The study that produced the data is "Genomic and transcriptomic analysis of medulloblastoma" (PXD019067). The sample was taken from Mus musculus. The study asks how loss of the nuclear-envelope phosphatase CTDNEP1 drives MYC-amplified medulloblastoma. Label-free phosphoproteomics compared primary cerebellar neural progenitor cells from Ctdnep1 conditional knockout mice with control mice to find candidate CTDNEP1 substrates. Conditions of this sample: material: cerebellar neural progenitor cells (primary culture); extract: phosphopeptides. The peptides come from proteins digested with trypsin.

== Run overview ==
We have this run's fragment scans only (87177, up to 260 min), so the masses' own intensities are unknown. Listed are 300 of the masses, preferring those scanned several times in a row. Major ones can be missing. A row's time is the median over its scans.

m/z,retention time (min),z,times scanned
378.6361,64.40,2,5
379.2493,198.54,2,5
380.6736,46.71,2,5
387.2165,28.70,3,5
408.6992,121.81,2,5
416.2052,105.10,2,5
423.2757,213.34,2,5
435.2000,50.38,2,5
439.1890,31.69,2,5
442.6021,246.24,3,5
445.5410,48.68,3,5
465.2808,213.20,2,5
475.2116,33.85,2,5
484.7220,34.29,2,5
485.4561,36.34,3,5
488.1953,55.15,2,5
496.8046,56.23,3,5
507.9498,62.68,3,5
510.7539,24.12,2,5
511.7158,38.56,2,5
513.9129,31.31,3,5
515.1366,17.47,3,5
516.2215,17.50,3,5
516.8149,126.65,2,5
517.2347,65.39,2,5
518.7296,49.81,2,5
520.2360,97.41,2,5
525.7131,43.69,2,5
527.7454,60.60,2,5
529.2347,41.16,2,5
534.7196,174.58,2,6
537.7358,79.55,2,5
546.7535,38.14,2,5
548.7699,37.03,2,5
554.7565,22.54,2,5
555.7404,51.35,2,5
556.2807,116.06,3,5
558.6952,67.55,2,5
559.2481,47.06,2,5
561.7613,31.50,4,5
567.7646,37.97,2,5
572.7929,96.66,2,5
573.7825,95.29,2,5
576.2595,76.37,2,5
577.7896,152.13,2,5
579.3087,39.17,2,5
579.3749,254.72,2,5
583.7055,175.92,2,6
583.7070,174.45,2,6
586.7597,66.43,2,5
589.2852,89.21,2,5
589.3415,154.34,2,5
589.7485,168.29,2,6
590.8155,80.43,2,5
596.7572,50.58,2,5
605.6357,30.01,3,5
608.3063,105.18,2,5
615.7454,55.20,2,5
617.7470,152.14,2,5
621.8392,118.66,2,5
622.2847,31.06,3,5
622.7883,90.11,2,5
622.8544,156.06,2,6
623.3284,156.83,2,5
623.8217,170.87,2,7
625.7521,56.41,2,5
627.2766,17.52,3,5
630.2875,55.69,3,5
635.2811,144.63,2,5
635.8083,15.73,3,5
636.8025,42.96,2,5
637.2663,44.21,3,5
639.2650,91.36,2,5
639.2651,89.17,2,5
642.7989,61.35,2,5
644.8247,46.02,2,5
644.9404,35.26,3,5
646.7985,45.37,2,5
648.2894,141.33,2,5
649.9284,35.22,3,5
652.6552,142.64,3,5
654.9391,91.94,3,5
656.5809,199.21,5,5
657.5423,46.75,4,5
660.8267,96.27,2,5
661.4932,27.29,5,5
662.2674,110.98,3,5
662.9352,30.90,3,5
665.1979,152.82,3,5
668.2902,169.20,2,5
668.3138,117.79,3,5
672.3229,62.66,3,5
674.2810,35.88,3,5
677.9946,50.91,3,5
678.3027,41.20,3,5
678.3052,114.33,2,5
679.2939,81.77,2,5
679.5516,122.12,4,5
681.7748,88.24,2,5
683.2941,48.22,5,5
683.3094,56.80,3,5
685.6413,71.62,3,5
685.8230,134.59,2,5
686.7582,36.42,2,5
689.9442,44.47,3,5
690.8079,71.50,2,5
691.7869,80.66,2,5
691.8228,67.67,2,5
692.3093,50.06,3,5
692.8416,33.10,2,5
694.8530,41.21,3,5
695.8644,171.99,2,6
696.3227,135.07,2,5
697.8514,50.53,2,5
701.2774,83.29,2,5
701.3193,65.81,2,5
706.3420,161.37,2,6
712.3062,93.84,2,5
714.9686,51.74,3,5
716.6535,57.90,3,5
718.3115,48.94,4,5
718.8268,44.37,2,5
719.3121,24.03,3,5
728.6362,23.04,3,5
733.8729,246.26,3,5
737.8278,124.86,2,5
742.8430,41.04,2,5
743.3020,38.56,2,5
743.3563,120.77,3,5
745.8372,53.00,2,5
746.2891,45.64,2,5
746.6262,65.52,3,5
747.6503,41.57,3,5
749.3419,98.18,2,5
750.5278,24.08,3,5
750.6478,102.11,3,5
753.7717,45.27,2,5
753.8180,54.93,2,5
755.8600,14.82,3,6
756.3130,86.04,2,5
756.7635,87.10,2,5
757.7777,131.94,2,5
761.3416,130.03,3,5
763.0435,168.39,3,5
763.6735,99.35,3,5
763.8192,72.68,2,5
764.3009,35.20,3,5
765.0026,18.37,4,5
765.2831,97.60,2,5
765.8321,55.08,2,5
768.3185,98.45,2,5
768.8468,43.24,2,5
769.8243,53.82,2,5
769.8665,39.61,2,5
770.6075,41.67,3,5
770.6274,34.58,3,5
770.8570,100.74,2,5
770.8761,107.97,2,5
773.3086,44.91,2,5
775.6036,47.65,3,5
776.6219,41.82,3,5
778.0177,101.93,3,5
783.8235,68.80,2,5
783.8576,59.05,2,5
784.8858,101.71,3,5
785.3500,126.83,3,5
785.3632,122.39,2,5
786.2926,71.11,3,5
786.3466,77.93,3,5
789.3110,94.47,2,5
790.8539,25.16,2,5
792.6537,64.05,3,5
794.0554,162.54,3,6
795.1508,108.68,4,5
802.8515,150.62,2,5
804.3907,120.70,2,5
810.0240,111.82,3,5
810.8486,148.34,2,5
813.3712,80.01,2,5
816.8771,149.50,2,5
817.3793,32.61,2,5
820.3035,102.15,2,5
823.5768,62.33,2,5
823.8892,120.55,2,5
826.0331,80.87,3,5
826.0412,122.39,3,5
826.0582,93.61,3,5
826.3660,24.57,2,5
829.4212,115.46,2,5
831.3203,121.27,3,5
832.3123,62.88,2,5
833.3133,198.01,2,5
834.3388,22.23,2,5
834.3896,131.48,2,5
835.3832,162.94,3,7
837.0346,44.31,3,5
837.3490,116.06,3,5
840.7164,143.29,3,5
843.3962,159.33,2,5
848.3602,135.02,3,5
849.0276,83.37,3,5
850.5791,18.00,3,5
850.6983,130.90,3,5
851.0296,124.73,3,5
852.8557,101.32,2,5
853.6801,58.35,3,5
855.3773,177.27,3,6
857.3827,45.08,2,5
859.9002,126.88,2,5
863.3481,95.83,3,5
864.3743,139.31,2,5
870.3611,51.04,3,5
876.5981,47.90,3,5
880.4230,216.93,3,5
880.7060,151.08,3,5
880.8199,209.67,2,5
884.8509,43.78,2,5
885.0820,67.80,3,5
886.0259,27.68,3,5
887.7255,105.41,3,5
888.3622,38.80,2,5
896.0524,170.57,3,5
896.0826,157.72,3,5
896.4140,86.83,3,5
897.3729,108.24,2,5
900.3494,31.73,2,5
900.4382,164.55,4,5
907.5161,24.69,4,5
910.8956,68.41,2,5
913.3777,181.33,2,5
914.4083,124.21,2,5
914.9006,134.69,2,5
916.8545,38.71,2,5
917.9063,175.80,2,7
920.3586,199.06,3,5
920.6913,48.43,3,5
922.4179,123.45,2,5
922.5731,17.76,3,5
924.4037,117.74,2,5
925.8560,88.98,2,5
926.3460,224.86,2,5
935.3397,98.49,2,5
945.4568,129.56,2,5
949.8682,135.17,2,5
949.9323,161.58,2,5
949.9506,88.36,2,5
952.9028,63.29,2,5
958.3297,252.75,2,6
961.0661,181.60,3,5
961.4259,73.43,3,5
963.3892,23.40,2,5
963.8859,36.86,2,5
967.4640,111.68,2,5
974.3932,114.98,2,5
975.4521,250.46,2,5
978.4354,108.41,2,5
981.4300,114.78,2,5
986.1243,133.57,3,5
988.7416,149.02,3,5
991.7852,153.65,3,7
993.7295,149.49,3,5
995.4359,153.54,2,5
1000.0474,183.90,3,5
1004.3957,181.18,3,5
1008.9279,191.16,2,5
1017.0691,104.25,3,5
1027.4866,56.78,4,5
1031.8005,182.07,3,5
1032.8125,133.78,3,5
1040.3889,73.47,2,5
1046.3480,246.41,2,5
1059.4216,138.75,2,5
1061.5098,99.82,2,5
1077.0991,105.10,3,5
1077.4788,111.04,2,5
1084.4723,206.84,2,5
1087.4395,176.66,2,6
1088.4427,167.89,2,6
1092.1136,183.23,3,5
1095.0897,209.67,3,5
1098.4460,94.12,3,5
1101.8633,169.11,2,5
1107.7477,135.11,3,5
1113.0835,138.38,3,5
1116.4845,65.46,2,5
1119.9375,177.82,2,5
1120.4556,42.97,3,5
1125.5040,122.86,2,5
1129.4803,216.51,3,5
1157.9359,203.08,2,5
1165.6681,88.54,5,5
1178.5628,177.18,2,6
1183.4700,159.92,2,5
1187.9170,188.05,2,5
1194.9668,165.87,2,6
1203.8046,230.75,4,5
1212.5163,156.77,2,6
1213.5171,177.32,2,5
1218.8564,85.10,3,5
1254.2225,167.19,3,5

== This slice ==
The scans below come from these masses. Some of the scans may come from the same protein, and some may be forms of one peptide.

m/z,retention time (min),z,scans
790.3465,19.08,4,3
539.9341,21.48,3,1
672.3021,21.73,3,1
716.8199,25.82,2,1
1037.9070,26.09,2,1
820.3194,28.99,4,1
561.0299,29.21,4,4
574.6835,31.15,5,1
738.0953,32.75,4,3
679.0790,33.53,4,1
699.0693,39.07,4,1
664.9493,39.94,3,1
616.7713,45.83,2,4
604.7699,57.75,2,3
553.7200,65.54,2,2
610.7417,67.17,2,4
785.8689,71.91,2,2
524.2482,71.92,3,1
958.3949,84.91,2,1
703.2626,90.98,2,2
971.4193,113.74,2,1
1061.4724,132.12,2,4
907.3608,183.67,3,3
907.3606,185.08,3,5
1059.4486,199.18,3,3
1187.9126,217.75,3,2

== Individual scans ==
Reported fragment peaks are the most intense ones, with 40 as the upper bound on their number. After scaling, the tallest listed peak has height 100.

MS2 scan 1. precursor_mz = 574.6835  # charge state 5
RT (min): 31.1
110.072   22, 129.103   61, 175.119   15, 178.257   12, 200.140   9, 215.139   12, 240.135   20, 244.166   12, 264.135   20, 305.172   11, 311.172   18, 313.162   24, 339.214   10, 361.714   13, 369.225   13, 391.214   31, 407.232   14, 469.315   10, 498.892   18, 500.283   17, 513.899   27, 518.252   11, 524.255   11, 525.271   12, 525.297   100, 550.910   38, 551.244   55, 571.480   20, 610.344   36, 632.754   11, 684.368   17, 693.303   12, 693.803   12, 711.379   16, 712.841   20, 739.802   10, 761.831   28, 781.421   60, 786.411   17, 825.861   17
Fragment matches: 129.10 y1-H2O, 781.42 y8, 551.24 b15^3+ 13C, 550.91 b15^3+, 610.34 y13^2+, 391.21 y8^2+, 761.83 b14^2+, 313.16 b3-H3PO4, 110.07 imm H, 240.14 int(PAA), 712.84 b14-H3PO4^2+, 311.17 int(PAAA), 825.86 b15^2+, 500.28 y5, 684.37 y7, 407.23 y13^3+, 693.80 b13^2+ 13C, 693.30 b13^2+
Proposed peptide: RSS(+79.97)PSNRPPDGPGHQPAAAKPPSPAQGK (likely); else RS(+79.97)SPSNRPPDGPGHQPAAAKPPSPAQGK (long shot)
These differ only in where the modification sits.

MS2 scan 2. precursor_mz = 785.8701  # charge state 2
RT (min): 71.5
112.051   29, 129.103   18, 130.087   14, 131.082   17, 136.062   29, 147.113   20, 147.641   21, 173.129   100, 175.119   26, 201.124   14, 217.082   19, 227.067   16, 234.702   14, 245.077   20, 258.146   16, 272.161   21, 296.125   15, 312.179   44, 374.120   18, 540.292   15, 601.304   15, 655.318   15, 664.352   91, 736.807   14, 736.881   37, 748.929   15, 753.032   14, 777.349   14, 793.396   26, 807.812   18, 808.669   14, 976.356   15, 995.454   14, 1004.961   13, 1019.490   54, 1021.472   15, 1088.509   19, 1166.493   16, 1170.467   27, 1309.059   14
Fragment matches: 664.35 y6, 1019.49 y9, 312.18 y2, 736.88 p-H3PO4^2+, 175.12 y1, 793.40 y7, 272.16 b3, 1088.51 y10-H3PO4, 131.08 a2, 601.30 y11-H3PO4^2+, 777.35 p-NH3^2+
Proposed peptide: SALLS(+79.97)PEEPPASHR (near certain)

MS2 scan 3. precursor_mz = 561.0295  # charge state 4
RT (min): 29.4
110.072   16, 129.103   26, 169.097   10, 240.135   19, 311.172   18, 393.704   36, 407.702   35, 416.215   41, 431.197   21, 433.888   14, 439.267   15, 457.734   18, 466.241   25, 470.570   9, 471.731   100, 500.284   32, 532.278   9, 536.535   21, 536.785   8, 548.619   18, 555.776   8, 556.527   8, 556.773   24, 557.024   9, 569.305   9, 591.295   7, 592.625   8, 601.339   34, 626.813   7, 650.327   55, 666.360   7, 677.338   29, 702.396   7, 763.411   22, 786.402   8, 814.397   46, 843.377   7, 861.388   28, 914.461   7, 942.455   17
Fragment matches: 471.73 b9^2+, 650.33 y13^2+, 814.40 b8, 407.70 b8^2+, 601.34 y13-H3PO4^2+, 500.28 y5, 677.34 b7, 861.39 y8, 129.10 y1-H2O, 466.24 b4, 556.77 p-NH3^4+, 763.41 y8-H3PO4, 431.20 y8^2+, 536.54 p-H3PO4^4+, 240.14 int(PAA), 311.17 int(PAAA), 942.46 b9, 110.07 imm H, 439.27 int(PAAAK), 433.89 y13^3+, 169.10 int(PA), 569.31 y6-H3PO4, 557.02 p-NH3^4+ 13C, 592.63 y18^3+, 556.53 p-H2O^4+, 536.79 p-H3PO4^4+ 13C, 555.78 b11^2+, 786.40 a8, 591.30 b12^2+, 914.46 a9, 843.38 y8-H2O, 626.81 b13^2+, 666.36 y7-H3PO4
Proposed peptide: RPPDGPGHQPAAAKPPS(+79.97)PAQGK (near certain)

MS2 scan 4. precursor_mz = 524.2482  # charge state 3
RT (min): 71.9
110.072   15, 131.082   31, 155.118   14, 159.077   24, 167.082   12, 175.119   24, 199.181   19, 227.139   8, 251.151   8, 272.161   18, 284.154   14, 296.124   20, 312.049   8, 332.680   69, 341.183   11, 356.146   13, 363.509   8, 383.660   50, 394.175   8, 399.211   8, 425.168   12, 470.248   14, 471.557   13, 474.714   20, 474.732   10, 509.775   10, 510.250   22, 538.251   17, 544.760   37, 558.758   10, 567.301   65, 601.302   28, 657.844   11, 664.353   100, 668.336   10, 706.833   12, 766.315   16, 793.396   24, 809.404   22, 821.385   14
Same neutral mass as scan 2, in a different charge state and at about the same time. Recurring here: that scan's b3, y1, y6 and y7.
Fragment matches: 664.35 y6, 332.68 y6^2+, 567.30 y5, 544.76 y10-H3PO4^2+, 131.08 a2, 601.30 y11-H3PO4^2+, 175.12 y1, 793.40 y7, 159.08 b2, 510.25 y9^2+, 809.40 b8-H3PO4, 272.16 b3, 110.07 imm H, 470.25 y4, 284.15 y5^2+, 471.56 y12^3+, 356.15 int(PEE), 706.83 y12^2+, 657.84 y12-H3PO4^2+, 394.18 int(LLS(+79.97)), 399.21 y3
Proposed peptide: SALLS(+79.97)PEEPPASHR (near certain)

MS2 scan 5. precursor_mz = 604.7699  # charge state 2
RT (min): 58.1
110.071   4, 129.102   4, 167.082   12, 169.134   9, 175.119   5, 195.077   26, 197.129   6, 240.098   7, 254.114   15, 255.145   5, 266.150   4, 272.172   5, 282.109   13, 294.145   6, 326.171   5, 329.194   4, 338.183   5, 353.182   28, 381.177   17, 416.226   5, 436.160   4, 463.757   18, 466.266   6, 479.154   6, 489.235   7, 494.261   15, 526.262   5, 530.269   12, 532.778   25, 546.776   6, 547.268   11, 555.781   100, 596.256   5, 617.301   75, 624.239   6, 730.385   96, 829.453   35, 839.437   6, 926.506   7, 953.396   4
Fragment matches: 555.78 p-H3PO4^2+, 730.39 y7, 617.30 y6, 829.45 y8, 463.76 y9^2+, 381.18 b4-H3PO4, 494.26 b5-H3PO4, 282.11 b3-H3PO4, 530.27 y5, 169.13 int(PV-CO), 926.51 y9, 479.15 b4, 197.13 int(PV), 272.17 y2, 175.12 y1, 416.23 y4, 255.15 y2-NH3, 596.26 p-NH3^2+, 329.19 y3
Proposed peptide: DS(+79.97)PVLSNSGPR (near certain)

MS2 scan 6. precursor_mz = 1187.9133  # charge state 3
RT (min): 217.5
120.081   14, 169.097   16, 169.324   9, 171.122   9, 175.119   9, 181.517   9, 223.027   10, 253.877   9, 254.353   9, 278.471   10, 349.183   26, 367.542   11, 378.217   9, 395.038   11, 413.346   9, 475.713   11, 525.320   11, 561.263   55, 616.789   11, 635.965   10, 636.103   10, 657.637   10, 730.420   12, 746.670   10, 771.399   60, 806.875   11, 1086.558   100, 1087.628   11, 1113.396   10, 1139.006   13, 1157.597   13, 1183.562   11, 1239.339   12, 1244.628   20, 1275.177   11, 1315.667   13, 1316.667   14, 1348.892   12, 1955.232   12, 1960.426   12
Fragment matches: 1086.56 y10, 771.40 y7, 561.26 y5, 349.18 y3, 1244.63 y12, 169.10 int(AP), 120.08 imm F, 1316.67 y13 13C, 1157.60 y11, 1315.67 y13, 1183.56 b12-H2O, 175.12 y1
Proposed peptide: LNTDATAEGLNTVAPVS(+79.97)PSQSLASAPAFPIPDSSR (long shot); else LNTDAT(+79.97)AEGLNTVAPVSPSQSLASAPAFPIPDSSR (long shot); else LNT(+79.97)DATAEGLNTVAPVSPSQSLASAPAFPIPDSSR (long shot); else LNTDATAEGLNTVAPVSPSQS(+79.97)LASAPAFPIPDSSR (long shot)
These differ only in where the modification sits.

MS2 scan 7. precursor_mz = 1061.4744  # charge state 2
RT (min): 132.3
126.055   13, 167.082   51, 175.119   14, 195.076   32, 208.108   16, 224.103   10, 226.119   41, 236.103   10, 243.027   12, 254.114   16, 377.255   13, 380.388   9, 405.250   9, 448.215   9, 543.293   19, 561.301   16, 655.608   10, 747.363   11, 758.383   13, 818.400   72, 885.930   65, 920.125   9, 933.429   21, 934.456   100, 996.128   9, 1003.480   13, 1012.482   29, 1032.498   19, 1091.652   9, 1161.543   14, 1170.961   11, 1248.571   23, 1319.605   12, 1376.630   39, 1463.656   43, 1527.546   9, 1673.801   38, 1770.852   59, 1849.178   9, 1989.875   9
Fragment matches: 934.46 y19^2+, 818.40 y8, 885.93 y18^2+, 1770.85 y18, 1463.66 y15, 1376.63 y14, 1673.80 y17, 1012.48 p-H3PO4^2+, 1248.57 y12, 933.43 y9, 1032.50 y10, 543.29 y5-H2O, 254.11 b3-H3PO4, 561.30 y5, 1161.54 y11, 175.12 y1, 1319.61 y13, 747.36 y7, 448.22 y4, 405.25 int(PPPL)
Proposed peptide: SS(+79.97)PPPLSGASEVDAGELGSER (toss-up); else S(+79.97)SPPPLSGASEVDAGELGSER (toss-up)
These differ only in where the modification sits.

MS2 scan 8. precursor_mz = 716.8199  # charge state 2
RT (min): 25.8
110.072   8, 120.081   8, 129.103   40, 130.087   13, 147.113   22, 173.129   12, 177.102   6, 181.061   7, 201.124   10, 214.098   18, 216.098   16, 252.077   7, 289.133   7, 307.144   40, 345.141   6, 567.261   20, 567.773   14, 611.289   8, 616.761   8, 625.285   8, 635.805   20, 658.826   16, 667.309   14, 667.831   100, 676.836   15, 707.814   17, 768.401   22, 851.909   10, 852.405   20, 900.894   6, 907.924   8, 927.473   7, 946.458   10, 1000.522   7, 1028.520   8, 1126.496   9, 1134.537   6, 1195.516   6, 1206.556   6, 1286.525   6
Fragment matches: 667.83 p-H3PO4^2+, 129.10 y1-H2O, 307.14 y2, 768.40 b8-H3PO4, 147.11 y1, 567.26 y4, 707.81 p-H2O^2+, 567.77 y10-H3PO4^2+, 130.09 y1-NH3, 173.13 a2, 201.12 b2, 946.46 y8-H3PO4, 1126.50 b10, 1028.52 b10-H3PO4, 616.76 y10^2+, 611.29 y11-H3PO4^2+, 289.13 y2-H2O, 1134.54 y10-H3PO4, 1286.53 b11
Proposed peptide: LSSTGPRS(+79.97)PYC(+57.02)K (very likely)

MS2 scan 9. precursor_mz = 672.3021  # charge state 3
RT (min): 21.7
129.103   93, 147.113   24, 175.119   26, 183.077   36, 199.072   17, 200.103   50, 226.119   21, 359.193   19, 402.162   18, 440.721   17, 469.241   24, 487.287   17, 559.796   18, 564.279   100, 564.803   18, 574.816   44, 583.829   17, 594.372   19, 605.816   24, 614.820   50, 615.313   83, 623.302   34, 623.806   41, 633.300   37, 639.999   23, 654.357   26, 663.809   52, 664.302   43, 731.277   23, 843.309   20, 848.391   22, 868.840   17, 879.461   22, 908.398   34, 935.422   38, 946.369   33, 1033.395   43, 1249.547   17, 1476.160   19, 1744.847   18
Fragment matches: 564.28 y4, 200.10 b2, 1033.40 y8, 935.42 y8-H3PO4, 633.30 y5-H3PO4, 183.08 b2-NH3, 908.40 y16^2+, 946.37 y7, 175.12 y1, 469.24 int(PVSGQ), 731.28 y5, 848.39 y7-H3PO4, 402.16 int(SGQE), 1249.55 y11-H3PO4
Proposed peptide: AQGKPVSGQESSQS(+79.97)PYER (very likely)

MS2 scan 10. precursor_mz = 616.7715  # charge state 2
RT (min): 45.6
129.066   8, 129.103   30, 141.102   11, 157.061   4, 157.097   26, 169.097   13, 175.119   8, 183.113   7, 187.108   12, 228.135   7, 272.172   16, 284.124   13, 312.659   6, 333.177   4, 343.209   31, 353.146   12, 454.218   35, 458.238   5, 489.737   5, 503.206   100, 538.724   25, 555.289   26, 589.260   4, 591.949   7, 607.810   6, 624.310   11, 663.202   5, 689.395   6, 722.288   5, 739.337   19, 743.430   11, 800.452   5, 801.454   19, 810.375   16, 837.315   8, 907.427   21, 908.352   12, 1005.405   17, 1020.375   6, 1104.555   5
Fragment matches: 503.21 y9^2+, 454.22 y9-H3PO4^2+, 343.21 y3, 129.10 a2, 555.29 y5, 157.10 b2, 538.72 y10^2+, 907.43 y9-H3PO4, 739.34 y7-H3PO4, 1005.41 y9, 810.38 y8-H3PO4, 272.17 y2, 169.10 int(AP), 284.12 int(PAD), 908.35 y8, 624.31 y6-H3PO4, 141.10 int(AP-CO), 837.32 y7, 175.12 y1, 228.14 b3, 312.66 y6-H3PO4^2+, 663.20 int(PADS(+79.97)PD), 458.24 y4, 489.74 y10-H3PO4^2+, 722.29 y6
Proposed peptide: GVAPADS(+79.97)PDAPR (near certain)

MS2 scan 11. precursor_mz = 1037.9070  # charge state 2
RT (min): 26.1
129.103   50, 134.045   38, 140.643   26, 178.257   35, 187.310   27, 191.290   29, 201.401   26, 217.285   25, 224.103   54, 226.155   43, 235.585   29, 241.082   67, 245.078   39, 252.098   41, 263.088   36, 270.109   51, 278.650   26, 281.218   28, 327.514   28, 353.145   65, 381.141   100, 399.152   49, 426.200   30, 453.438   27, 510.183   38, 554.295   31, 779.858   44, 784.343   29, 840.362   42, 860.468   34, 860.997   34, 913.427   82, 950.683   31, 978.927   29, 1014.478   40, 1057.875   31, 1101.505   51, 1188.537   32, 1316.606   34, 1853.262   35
Fragment matches: 913.43 b8, 1101.51 b10, 226.16 b2, 1014.48 b9, 245.08 y2-H2O, 134.05 y1, 263.09 y2, 1316.61 b12, 1188.54 b11, 554.30 b5, 426.20 int(PAQE)
Proposed peptide: KPAQETEETSSQES(+79.97)AEED (near certain)

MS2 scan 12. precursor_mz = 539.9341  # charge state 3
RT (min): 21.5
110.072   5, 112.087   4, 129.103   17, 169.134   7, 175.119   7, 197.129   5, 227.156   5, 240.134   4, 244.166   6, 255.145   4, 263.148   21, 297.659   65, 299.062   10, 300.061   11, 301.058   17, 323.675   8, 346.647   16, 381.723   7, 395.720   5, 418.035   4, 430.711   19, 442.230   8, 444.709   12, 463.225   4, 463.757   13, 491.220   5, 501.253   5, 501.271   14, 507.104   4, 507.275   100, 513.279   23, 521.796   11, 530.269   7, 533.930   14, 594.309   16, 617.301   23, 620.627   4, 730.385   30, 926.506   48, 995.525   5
Against scan 5, this peptide measures about 409.26 Da heavier. Recurring here: scan 5's y1, y5, y6, y7, y9 and y9^2+.
Fragment matches: 507.28 p-H3PO4^3+, 297.66 b5-H3PO4^2+, 926.51 y9, 730.39 y7, 617.30 y6, 263.15 b4^2+, 346.65 b5^2+, 594.31 b5-H3PO4, 533.93 p-H2O^3+, 463.76 y9^2+, 444.71 b7^2+, 175.12 y1, 169.13 int(PV-CO), 530.27 y5, 995.53 y10-H3PO4, 501.25 b8^2+, 395.72 b7-H3PO4^2+, 197.13 int(PV), 255.15 y2-NH3, 112.09 imm R-NH3
Proposed peptide: RPRDS(+79.97)PVLSNSGPR (very likely)

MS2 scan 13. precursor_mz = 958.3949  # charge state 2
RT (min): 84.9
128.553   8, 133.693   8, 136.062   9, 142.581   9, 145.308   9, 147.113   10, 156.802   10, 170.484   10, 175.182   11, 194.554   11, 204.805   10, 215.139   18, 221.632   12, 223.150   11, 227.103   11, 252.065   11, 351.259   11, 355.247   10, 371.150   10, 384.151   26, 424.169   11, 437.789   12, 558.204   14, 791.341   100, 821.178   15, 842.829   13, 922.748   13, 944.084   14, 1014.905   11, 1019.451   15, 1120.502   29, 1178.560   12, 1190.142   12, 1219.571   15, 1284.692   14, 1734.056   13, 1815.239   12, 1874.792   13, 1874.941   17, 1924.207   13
Fragment matches: 791.34 y7, 1120.50 y10, 384.15 b5-H3PO4, 1019.45 y9, 1219.57 y11, 558.20 int(PEDSE), 147.11 y1
Proposed peptide: GDAS(+79.97)ASQVTDIPEDSESK (likely); else GDASAS(+79.97)QVTDIPEDSESK (long shot)
These differ only in where the modification sits.

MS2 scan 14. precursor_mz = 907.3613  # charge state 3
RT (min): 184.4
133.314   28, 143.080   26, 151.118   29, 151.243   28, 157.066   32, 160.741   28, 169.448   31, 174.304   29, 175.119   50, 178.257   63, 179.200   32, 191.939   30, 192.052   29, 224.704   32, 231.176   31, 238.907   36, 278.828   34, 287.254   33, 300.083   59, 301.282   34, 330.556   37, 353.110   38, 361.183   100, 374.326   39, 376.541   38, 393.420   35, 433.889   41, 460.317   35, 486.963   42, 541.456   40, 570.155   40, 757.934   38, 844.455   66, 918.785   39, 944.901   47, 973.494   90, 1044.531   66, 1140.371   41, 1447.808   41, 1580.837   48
Fragment matches: 361.18 y3, 973.49 y8, 844.46 y7, 1044.53 y9, 300.08 b3-H3PO4, 175.12 y1
Proposed peptide: DS(+79.97)DQVAQSDGEES(+79.97)PAAEEQLLGER (toss-up); else DSDQVAQS(+79.97)DGEES(+79.97)PAAEEQLLGER (long shot); else DS(+79.97)DQVAQS(+79.97)DGEESPAAEEQLLGER (long shot)
These differ only in where the modification sits.

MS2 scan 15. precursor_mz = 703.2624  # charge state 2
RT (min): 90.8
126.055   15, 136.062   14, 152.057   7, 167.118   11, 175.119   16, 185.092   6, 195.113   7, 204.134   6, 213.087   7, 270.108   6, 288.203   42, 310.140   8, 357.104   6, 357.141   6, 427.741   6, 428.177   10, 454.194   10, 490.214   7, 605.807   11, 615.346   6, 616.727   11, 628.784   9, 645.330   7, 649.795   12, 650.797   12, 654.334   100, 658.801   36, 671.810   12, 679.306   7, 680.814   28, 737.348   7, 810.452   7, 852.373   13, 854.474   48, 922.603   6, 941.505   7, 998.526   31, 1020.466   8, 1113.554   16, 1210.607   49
Fragment matches: 852.37 y8, 737.35 y7, 204.13 y2, 357.10 b4-H3PO4
Proposed peptide: DS(+79.97)DGVDGFEAEGK (very likely)

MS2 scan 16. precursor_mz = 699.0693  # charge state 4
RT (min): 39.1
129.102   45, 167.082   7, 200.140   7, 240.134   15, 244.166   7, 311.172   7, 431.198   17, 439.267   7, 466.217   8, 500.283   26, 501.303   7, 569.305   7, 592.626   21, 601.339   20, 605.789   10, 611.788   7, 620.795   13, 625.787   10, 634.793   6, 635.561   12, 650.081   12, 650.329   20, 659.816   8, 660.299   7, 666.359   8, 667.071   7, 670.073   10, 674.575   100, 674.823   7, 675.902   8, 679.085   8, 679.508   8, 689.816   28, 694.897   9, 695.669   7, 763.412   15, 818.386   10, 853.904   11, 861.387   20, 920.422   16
Relative to scan 3, this peptide measures about 552.16 Da heavier. Shared peaks include that scan's y5, y8, y8^2+, y13^2+ and y18^3+.
Fragment matches: 674.58 p-H3PO4^4+, 129.10 y1-H2O, 500.28 y5, 592.63 y18^3+, 601.34 y13-H3PO4^2+, 650.33 y13^2+, 861.39 y8, 431.20 y8^2+, 920.42 b9-H3PO4, 240.13 int(PAA), 763.41 y8-H3PO4, 635.56 y25^4+, 853.90 b18-H3PO4^2+, 818.39 b17-H3PO4^2+, 666.36 y7-H3PO4, 569.31 y6-H3PO4, 695.67 y21^3+, 200.14 int(AK), 311.17 int(PAAA), 674.82 p-H3PO4^4+ 13C, 439.27 int(PAAAK), 634.79 b13-H3PO4^2+
Proposed peptide: SS(+79.97)PSNRPPDGPGHQPAAAKPPS(+79.97)PAQGK (toss-up); else S(+79.97)SPSNRPPDGPGHQPAAAKPPS(+79.97)PAQGK (long shot); else SSPS(+79.97)NRPPDGPGHQPAAAKPPS(+79.97)PAQGK (long shot)
These differ only in where the modification sits.

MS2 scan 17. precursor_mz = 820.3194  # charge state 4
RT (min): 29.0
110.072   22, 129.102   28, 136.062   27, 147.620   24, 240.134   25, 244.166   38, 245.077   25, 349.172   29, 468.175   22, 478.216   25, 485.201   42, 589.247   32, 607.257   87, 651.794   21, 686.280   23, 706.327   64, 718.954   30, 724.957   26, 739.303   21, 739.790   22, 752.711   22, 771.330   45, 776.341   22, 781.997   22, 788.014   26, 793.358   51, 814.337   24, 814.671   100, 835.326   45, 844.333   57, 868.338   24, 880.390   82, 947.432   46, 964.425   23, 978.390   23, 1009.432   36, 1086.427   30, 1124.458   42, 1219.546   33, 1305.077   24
Fragment matches: 607.26 y5, 880.39 y8, 706.33 y6, 844.33 b15-H3PO4^2+, 793.36 y7, 1124.46 y10, 485.20 int(PGNTD), 1009.43 y9, 589.25 y5-H2O, 1086.43 b20-H3PO4^2+, 349.17 y3, 129.10 y1-H2O, 478.22 y4, 245.08 int(ED), 978.39 b18-H3PO4^2+, 110.07 imm H
Proposed peptide: S(+79.97)DTEDSQHTHAEHTEPGNTDESSVEESDK (long shot); else SDTEDS(+79.97)QHTHAEHTEPGNTDESSVEESDK (long shot); else SDT(+79.97)EDSQHTHAEHTEPGNTDESSVEESDK (long shot); else SDTEDSQHTHAEHT(+79.97)EPGNTDESSVEESDK (long shot)
These differ only in where the modification sits.

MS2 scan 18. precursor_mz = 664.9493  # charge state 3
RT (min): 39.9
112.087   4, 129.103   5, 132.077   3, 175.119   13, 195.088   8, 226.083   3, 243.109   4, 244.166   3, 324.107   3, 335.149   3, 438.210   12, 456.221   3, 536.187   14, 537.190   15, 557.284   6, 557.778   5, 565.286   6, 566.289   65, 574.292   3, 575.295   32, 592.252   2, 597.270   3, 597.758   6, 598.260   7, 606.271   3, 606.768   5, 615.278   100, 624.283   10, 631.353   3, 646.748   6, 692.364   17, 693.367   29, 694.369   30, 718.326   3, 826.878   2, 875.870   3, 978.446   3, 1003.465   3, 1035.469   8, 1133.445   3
Fragment matches: 175.12 y1, 112.09 imm R-NH3, 243.11 b2, 226.08 b2-NH3, 631.35 y5, 875.87 y15^2+, 826.88 y15-H3PO4^2+
Proposed peptide: NQAQTSSES(+79.97)SFDKNVDR (long shot); else NQAQTSSESS(+79.97)FDKNVDR (long shot); else NQAQTSS(+79.97)ESSFDKNVDR (long shot); else NQAQTS(+79.97)SESSFDKNVDR (long shot)
These differ only in where the modification sits.

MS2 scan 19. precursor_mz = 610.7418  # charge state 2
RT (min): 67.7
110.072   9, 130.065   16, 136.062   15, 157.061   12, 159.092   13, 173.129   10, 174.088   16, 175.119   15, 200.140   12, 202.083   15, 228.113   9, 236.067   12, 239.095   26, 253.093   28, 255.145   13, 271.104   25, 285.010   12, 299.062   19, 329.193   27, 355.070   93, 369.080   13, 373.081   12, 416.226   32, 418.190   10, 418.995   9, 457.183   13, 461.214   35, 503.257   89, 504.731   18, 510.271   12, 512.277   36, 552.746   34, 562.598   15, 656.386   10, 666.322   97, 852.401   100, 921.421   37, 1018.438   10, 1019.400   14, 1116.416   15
Fragment matches: 852.40 y7, 666.32 y6, 503.26 y5, 921.42 y8-H3PO4, 461.21 y8-H3PO4^2+, 416.23 y4, 329.19 y3, 271.10 b3-H3PO4, 504.73 y9-H3PO4^2+, 174.09 a2, 175.12 y1, 202.08 b2, 1019.40 y8, 159.09 imm W, 457.18 b4-H3PO4, 369.08 b3, 255.15 y2-NH3, 418.19 y7-NH3^2+
Proposed peptide: NSS(+79.97)WYSSGPR (near certain)

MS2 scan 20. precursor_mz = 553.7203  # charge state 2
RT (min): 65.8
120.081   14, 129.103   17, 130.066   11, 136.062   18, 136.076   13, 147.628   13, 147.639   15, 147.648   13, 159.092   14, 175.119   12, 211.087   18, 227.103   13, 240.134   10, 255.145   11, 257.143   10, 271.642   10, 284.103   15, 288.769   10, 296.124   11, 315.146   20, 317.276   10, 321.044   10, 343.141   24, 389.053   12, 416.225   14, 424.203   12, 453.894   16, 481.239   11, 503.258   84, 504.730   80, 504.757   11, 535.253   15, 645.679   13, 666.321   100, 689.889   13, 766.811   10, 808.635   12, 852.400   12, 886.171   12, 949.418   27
Against scan 19, the neutral mass is about 114.04 Da lighter. Recurring here: that scan's y1, y4, y5, y6 and y7.
Fragment matches: 666.32 y6, 503.26 y5, 504.73 p-H3PO4^2+, 343.14 b3-H3PO4, 159.09 imm W, 416.23 y4, 136.08 imm Y, 175.12 y1, 852.40 y7, 255.15 y2-NH3
Proposed peptide: S(+79.97)SWYSSGPR (toss-up); else SS(+79.97)WYSSGPR (toss-up)
These differ only in where the modification sits.

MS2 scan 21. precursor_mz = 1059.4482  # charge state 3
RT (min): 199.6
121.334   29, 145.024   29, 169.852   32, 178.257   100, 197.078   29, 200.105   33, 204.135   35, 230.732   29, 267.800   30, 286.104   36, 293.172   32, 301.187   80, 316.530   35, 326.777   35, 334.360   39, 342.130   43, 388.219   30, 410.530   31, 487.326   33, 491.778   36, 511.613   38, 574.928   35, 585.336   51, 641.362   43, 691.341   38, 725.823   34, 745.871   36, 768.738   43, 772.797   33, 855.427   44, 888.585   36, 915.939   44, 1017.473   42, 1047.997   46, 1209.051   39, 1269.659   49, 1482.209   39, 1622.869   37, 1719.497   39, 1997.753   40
Fragment matches: 301.19 y3, 1269.66 y13, 855.43 y17^2+, 641.36 y7, 204.14 y2, 388.22 y4
Proposed peptide: (+42.01)-ASES(+79.97)DTEEFYDAPEDVHLGTGYPVGSPGK (long shot); else (+42.01)-AS(+79.97)ESDTEEFYDAPEDVHLGTGYPVGSPGK (long shot); else (+42.01)-ASESDT(+79.97)EEFYDAPEDVHLGTGYPVGSPGK (long shot); else (+42.01)-ASESDTEEFY(+79.97)DAPEDVHLGTGYPVGSPGK (long shot)
These differ only in where the modification sits.

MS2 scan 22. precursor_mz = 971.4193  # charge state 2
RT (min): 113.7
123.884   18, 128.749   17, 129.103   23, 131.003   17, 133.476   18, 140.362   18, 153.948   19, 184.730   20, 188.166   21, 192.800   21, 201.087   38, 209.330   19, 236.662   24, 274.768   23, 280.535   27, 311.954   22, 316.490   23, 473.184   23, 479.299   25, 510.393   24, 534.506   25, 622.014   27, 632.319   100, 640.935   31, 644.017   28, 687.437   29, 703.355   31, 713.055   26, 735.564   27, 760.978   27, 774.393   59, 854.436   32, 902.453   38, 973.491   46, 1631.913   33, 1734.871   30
Fragment matches: 632.32 y5, 774.39 y7, 973.49 y9, 902.45 y8, 201.09 b2, 703.36 y6
Proposed peptide: AEETS(+79.97)EELAQAAPLC(+57.02)SR (toss-up); else AEET(+79.97)SEELAQAAPLC(+57.02)SR (long shot)
These differ only in where the modification sits.

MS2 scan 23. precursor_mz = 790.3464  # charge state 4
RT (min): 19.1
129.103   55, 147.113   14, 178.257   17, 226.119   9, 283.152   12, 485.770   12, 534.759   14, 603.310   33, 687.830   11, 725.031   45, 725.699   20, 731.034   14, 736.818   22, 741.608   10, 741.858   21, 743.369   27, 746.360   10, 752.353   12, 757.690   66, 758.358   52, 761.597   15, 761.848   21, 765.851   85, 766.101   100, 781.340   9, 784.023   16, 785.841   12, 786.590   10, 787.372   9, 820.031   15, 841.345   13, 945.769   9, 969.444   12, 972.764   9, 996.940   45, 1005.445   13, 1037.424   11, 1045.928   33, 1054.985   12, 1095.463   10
Fragment matches: 766.10 p-H3PO4^4+ 13C, 765.85 p-H3PO4^4+, 129.10 y1-H2O, 996.94 b19-H3PO4^2+, 1045.93 b19^2+, 603.31 y6, 743.37 y8-H3PO4, 534.76 y10^2+, 147.11 y1, 841.35 y8, 283.15 b3-H3PO4, 785.84 p-H2O^4+, 485.77 y10-H3PO4^2+, 969.44 y9, 1037.42 b19-NH3^2+, 1095.46 b20^2+
Proposed peptide: RGS(+79.97)QNSSEHRPPASSTSEDVKAS(+79.97)PSSANK (long shot); else RGSQNSSEHRPPASS(+79.97)TSEDVKAS(+79.97)PSSANK (long shot); else RGSQNSSEHRPPASSTS(+79.97)EDVKAS(+79.97)PSSANK (long shot); else RGSQNSSEHRPPASST(+79.97)SEDVKAS(+79.97)PSSANK (long shot)
These differ only in where the modification sits.

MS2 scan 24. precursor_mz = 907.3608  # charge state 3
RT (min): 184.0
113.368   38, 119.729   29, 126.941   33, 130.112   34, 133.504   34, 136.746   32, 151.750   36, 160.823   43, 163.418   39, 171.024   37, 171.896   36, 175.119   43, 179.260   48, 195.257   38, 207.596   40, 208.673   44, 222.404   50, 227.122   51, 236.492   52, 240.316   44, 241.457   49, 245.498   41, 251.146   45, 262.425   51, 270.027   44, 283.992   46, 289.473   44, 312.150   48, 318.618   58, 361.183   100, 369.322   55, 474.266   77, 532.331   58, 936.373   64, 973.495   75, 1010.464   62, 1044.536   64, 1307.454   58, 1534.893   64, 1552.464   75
Fragment matches: 361.18 y3, 474.27 y4, 973.50 y8, 1044.54 y9, 175.12 y1
Proposed peptide: DS(+79.97)DQVAQSDGEES(+79.97)PAAEEQLLGER (long shot); else DSDQVAQS(+79.97)DGEES(+79.97)PAAEEQLLGER (long shot); else DS(+79.97)DQVAQS(+79.97)DGEESPAAEEQLLGER (long shot)
These differ only in where the modification sits.

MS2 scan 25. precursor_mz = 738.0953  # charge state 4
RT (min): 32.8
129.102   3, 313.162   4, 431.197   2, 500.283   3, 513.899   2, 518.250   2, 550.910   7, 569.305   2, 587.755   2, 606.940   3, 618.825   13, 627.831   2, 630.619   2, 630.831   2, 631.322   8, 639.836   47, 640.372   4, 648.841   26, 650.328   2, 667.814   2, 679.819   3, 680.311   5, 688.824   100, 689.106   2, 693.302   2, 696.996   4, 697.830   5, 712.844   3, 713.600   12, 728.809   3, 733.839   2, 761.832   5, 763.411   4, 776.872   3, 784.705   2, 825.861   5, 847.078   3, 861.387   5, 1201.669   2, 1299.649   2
Relative to scan 3, this peptide measures about 708.26 Da heavier. Shared peaks include scan 3's y5, y8, y8^2+ and y13^2+. Moved by the same mass, divided by the ion's charge: scan 3's b8^2+ to 761.83 (b14^2+ here), b9^2+ to 825.86 (b15^2+ here).
Fragment matches: 713.60 p-H3PO4^4+, 550.91 b15^3+, 861.39 y8, 761.83 b14^2+, 825.86 b15^2+, 763.41 y8-H3PO4, 313.16 b3-H3PO4, 697.00 b20^3+, 606.94 b17^3+, 776.87 b15-H3PO4^2+, 712.84 b14-H3PO4^2+, 500.28 y5, 847.08 y25^3+, 129.10 y1-H2O, 569.31 y6-H3PO4, 650.33 y13^2+, 630.62 b18^3+, 1201.67 y13-H3PO4, 1299.65 y13, 431.20 y8^2+, 733.84 p-NH3^4+, 693.30 b13^2+, 587.76 b10^2+
Proposed peptide: RSS(+79.97)PSNRPPDGPGHQPAAAKPPS(+79.97)PAQGK (likely); else RS(+79.97)SPSNRPPDGPGHQPAAAKPPS(+79.97)PAQGK (long shot); else RSSPS(+79.97)NRPPDGPGHQPAAAKPPS(+79.97)PAQGK (long shot)
These differ only in where the modification sits.

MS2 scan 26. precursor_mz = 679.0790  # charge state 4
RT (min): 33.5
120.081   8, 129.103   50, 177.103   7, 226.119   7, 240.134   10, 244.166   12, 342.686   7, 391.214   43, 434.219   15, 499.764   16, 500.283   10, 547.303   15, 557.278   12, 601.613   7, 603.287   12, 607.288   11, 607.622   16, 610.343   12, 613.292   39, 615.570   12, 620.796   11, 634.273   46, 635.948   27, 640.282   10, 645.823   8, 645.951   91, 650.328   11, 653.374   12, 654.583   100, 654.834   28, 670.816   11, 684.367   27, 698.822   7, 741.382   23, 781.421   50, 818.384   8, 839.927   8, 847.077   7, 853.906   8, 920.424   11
Fragment matches: 654.58 p-H3PO4^4+, 129.10 y1-H2O, 781.42 y8, 391.21 y8^2+, 654.83 p-H3PO4^4+ 13C, 684.37 y7, 615.57 y25^4+, 610.34 y13^2+, 920.42 b9-H3PO4, 500.28 y5, 240.13 int(PAA), 818.38 b17-H3PO4^2+, 853.91 b18-H3PO4^2+, 342.69 y7^2+, 698.82 b14-H3PO4^2+
Proposed peptide: SS(+79.97)PSNRPPDGPGHQPAAAKPPSPAQGK (toss-up); else S(+79.97)SPSNRPPDGPGHQPAAAKPPSPAQGK (long shot); else SSPS(+79.97)NRPPDGPGHQPAAAKPPSPAQGK (long shot)
These differ only in where the modification sits.

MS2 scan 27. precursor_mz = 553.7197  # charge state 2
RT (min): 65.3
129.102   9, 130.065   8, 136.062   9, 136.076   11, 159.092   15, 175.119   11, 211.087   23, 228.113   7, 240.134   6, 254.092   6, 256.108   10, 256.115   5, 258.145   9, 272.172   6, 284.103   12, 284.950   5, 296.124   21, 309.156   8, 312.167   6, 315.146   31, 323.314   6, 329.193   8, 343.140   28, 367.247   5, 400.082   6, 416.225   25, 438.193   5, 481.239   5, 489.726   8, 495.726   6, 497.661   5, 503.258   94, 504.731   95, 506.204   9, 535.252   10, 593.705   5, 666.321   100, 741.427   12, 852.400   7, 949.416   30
Compared with scan 19, the neutral mass is about 114.04 Da lighter. The peaks in common include scan 19's y1, y3, y4, y5, y6 and y7.
Fragment matches: 666.32 y6, 504.73 p-H3PO4^2+, 503.26 y5, 343.14 b3-H3PO4, 416.23 y4, 159.09 imm W, 175.12 y1, 136.08 imm Y, 506.20 b4-H3PO4, 329.19 y3, 852.40 y7, 272.17 y2, 312.17 y3-NH3
Proposed peptide: S(+79.97)SWYSSGPR (toss-up); else SS(+79.97)WYSSGPR (toss-up)
These differ only in where the modification sits.

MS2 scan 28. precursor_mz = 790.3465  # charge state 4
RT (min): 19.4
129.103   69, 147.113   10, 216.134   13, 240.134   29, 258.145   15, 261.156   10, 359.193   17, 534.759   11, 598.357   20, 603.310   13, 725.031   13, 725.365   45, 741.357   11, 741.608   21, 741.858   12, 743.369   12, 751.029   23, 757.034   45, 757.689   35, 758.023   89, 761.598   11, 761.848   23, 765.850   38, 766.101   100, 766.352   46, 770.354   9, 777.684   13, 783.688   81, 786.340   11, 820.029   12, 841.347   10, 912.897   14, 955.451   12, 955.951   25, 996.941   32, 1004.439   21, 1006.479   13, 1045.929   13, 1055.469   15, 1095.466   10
Fragment matches: 766.10 p-H3PO4^4+ 13C, 129.10 y1-H2O, 766.35 p-H3PO4^4+ 13C2, 765.85 p-H3PO4^4+, 996.94 b19-H3PO4^2+, 912.90 y18-H2O^2+, 603.31 y6, 1045.93 b19^2+, 743.37 y8-H3PO4, 786.34 b14^2+, 534.76 y10^2+, 147.11 y1, 1095.47 b20^2+, 261.16 y2, 841.35 y8
Proposed peptide: RGS(+79.97)QNSSEHRPPASSTSEDVKAS(+79.97)PSSANK (long shot); else RGSQNS(+79.97)SEHRPPASSTSEDVKAS(+79.97)PSSANK (long shot); else RGSQNSS(+79.97)EHRPPASSTSEDVKAS(+79.97)PSSANK (long shot); else RGSQNSSEHRPPAS(+79.97)STSEDVKAS(+79.97)PSSANK (long shot)
These differ only in where the modification sits.

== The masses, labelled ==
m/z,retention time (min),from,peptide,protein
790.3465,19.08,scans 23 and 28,RGS(+79.97)QNSSEHRPPASSTSEDVKAS(+79.97)PSSANK (only a guess),"Znf609, if the peptide is right"
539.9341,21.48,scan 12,RPRDS(+79.97)PVLSNSGPR,Atp13a1
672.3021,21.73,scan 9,AQGKPVSGQESSQS(+79.97)PYER,Sec31a
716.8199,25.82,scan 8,LSSTGPRS(+79.97)PYC(+57.02)K,Atad2
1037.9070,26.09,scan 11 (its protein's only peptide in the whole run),KPAQETEETSSQES(+79.97)AEED,Hmga2 (rests on one peptide)
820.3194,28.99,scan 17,S(+79.97)DTEDSQHTHAEHTEPGNTDESSVEESDK (only a guess),"Atad2, if the peptide is right"
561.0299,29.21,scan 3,RPPDGPGHQPAAAKPPS(+79.97)PAQGK,Zfp91
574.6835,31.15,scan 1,RSS(+79.97)PSNRPPDGPGHQPAAAKPPSPAQGK (site uncertain),Zfp91
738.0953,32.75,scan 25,RSS(+79.97)PSNRPPDGPGHQPAAAKPPS(+79.97)PAQGK (site uncertain),Zfp91
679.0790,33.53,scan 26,SS(+79.97)PSNRPPDGPGHQPAAAKPPSPAQGK (site uncertain),Zfp91
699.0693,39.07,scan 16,SS(+79.97)PSNRPPDGPGHQPAAAKPPS(+79.97)PAQGK (site uncertain),Zfp91
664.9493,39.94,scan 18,NQAQTSSES(+79.97)SFDKNVDR (only a guess),"Atad2, if the peptide is right"
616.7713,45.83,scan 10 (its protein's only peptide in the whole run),GVAPADS(+79.97)PDAPR,Ankib1 (rests on one peptide)
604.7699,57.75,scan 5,DS(+79.97)PVLSNSGPR,Atp13a1
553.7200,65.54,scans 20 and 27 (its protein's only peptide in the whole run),S(+79.97)SWYSSGPR (site uncertain),Spats2 (rests on one peptide)
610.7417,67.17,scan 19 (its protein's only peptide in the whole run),NSS(+79.97)WYSSGPR,Spats2 (rests on one peptide)
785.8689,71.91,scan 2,SALLS(+79.97)PEEPPASHR,Atp13a1
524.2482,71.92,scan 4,SALLS(+79.97)PEEPPASHR,Atp13a1
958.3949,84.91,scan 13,GDAS(+79.97)ASQVTDIPEDSESK (site uncertain),Atad2
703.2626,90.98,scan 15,DS(+79.97)DGVDGFEAEGK,Zfr
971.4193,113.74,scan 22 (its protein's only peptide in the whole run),AEETS(+79.97)EELAQAAPLC(+57.02)SR (site uncertain),Bop1 (rests on one peptide)
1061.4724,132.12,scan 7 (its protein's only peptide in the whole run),SS(+79.97)PPPLSGASEVDAGELGSER (site uncertain),Dpy19l1 (rests on one peptide)
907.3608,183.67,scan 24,DS(+79.97)DQVAQSDGEES(+79.97)PAAEEQLLGER (only a guess),"Sec31a, if the peptide is right"
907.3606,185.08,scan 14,DS(+79.97)DQVAQSDGEES(+79.97)PAAEEQLLGER (site uncertain),Sec31a
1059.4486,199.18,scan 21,(+42.01)-ASES(+79.97)DTEEFYDAPEDVHLGTGYPVGSPGK (only a guess),"Wdr44, if the peptide is right"
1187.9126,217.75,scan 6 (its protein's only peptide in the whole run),LNTDATAEGLNTVAPVS(+79.97)PSQSLASAPAFPIPDSSR (only a guess),"Znf704, if the peptide is right (rests on one peptide)"

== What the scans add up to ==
- Scans 1, 3, 16, 25 and 26: 3 peptides of E3 ubiquitin-protein ligase ZFP91 (Zfp91, Q62511). These scans cover residues 84-111 of its 572 residues.
- Scans 2, 4, 5 and 12: 3 peptides of Endoplasmic reticulum transmembrane helix translocase (Atp13a1, Q9EPE9). These scans cover residues 892-905 and 914-927 of its 1200 residues.
- Scans 8 and 13: 2 peptides of ATPase family AAA domain-containing protein 2 (Atad2, G3X963). These scans cover residues 315-326 and 1245-1262 of its 1364 residues. Scans 17 and 18 may belong here too.
- Scans 9 and 14: 2 peptides of Protein transport protein Sec31A (Sec31a, Q3UPL0). These scans cover residues 519-542 and 788-805 of its 1230 residues. Scan 24 may belong here too.
- Scans 19, 20 and 27: 2 peptides of Spermatogenesis-associated serine-rich protein 2 (Spats2, Q8K1N4). These scans cover residues 478-487 of its 545 residues.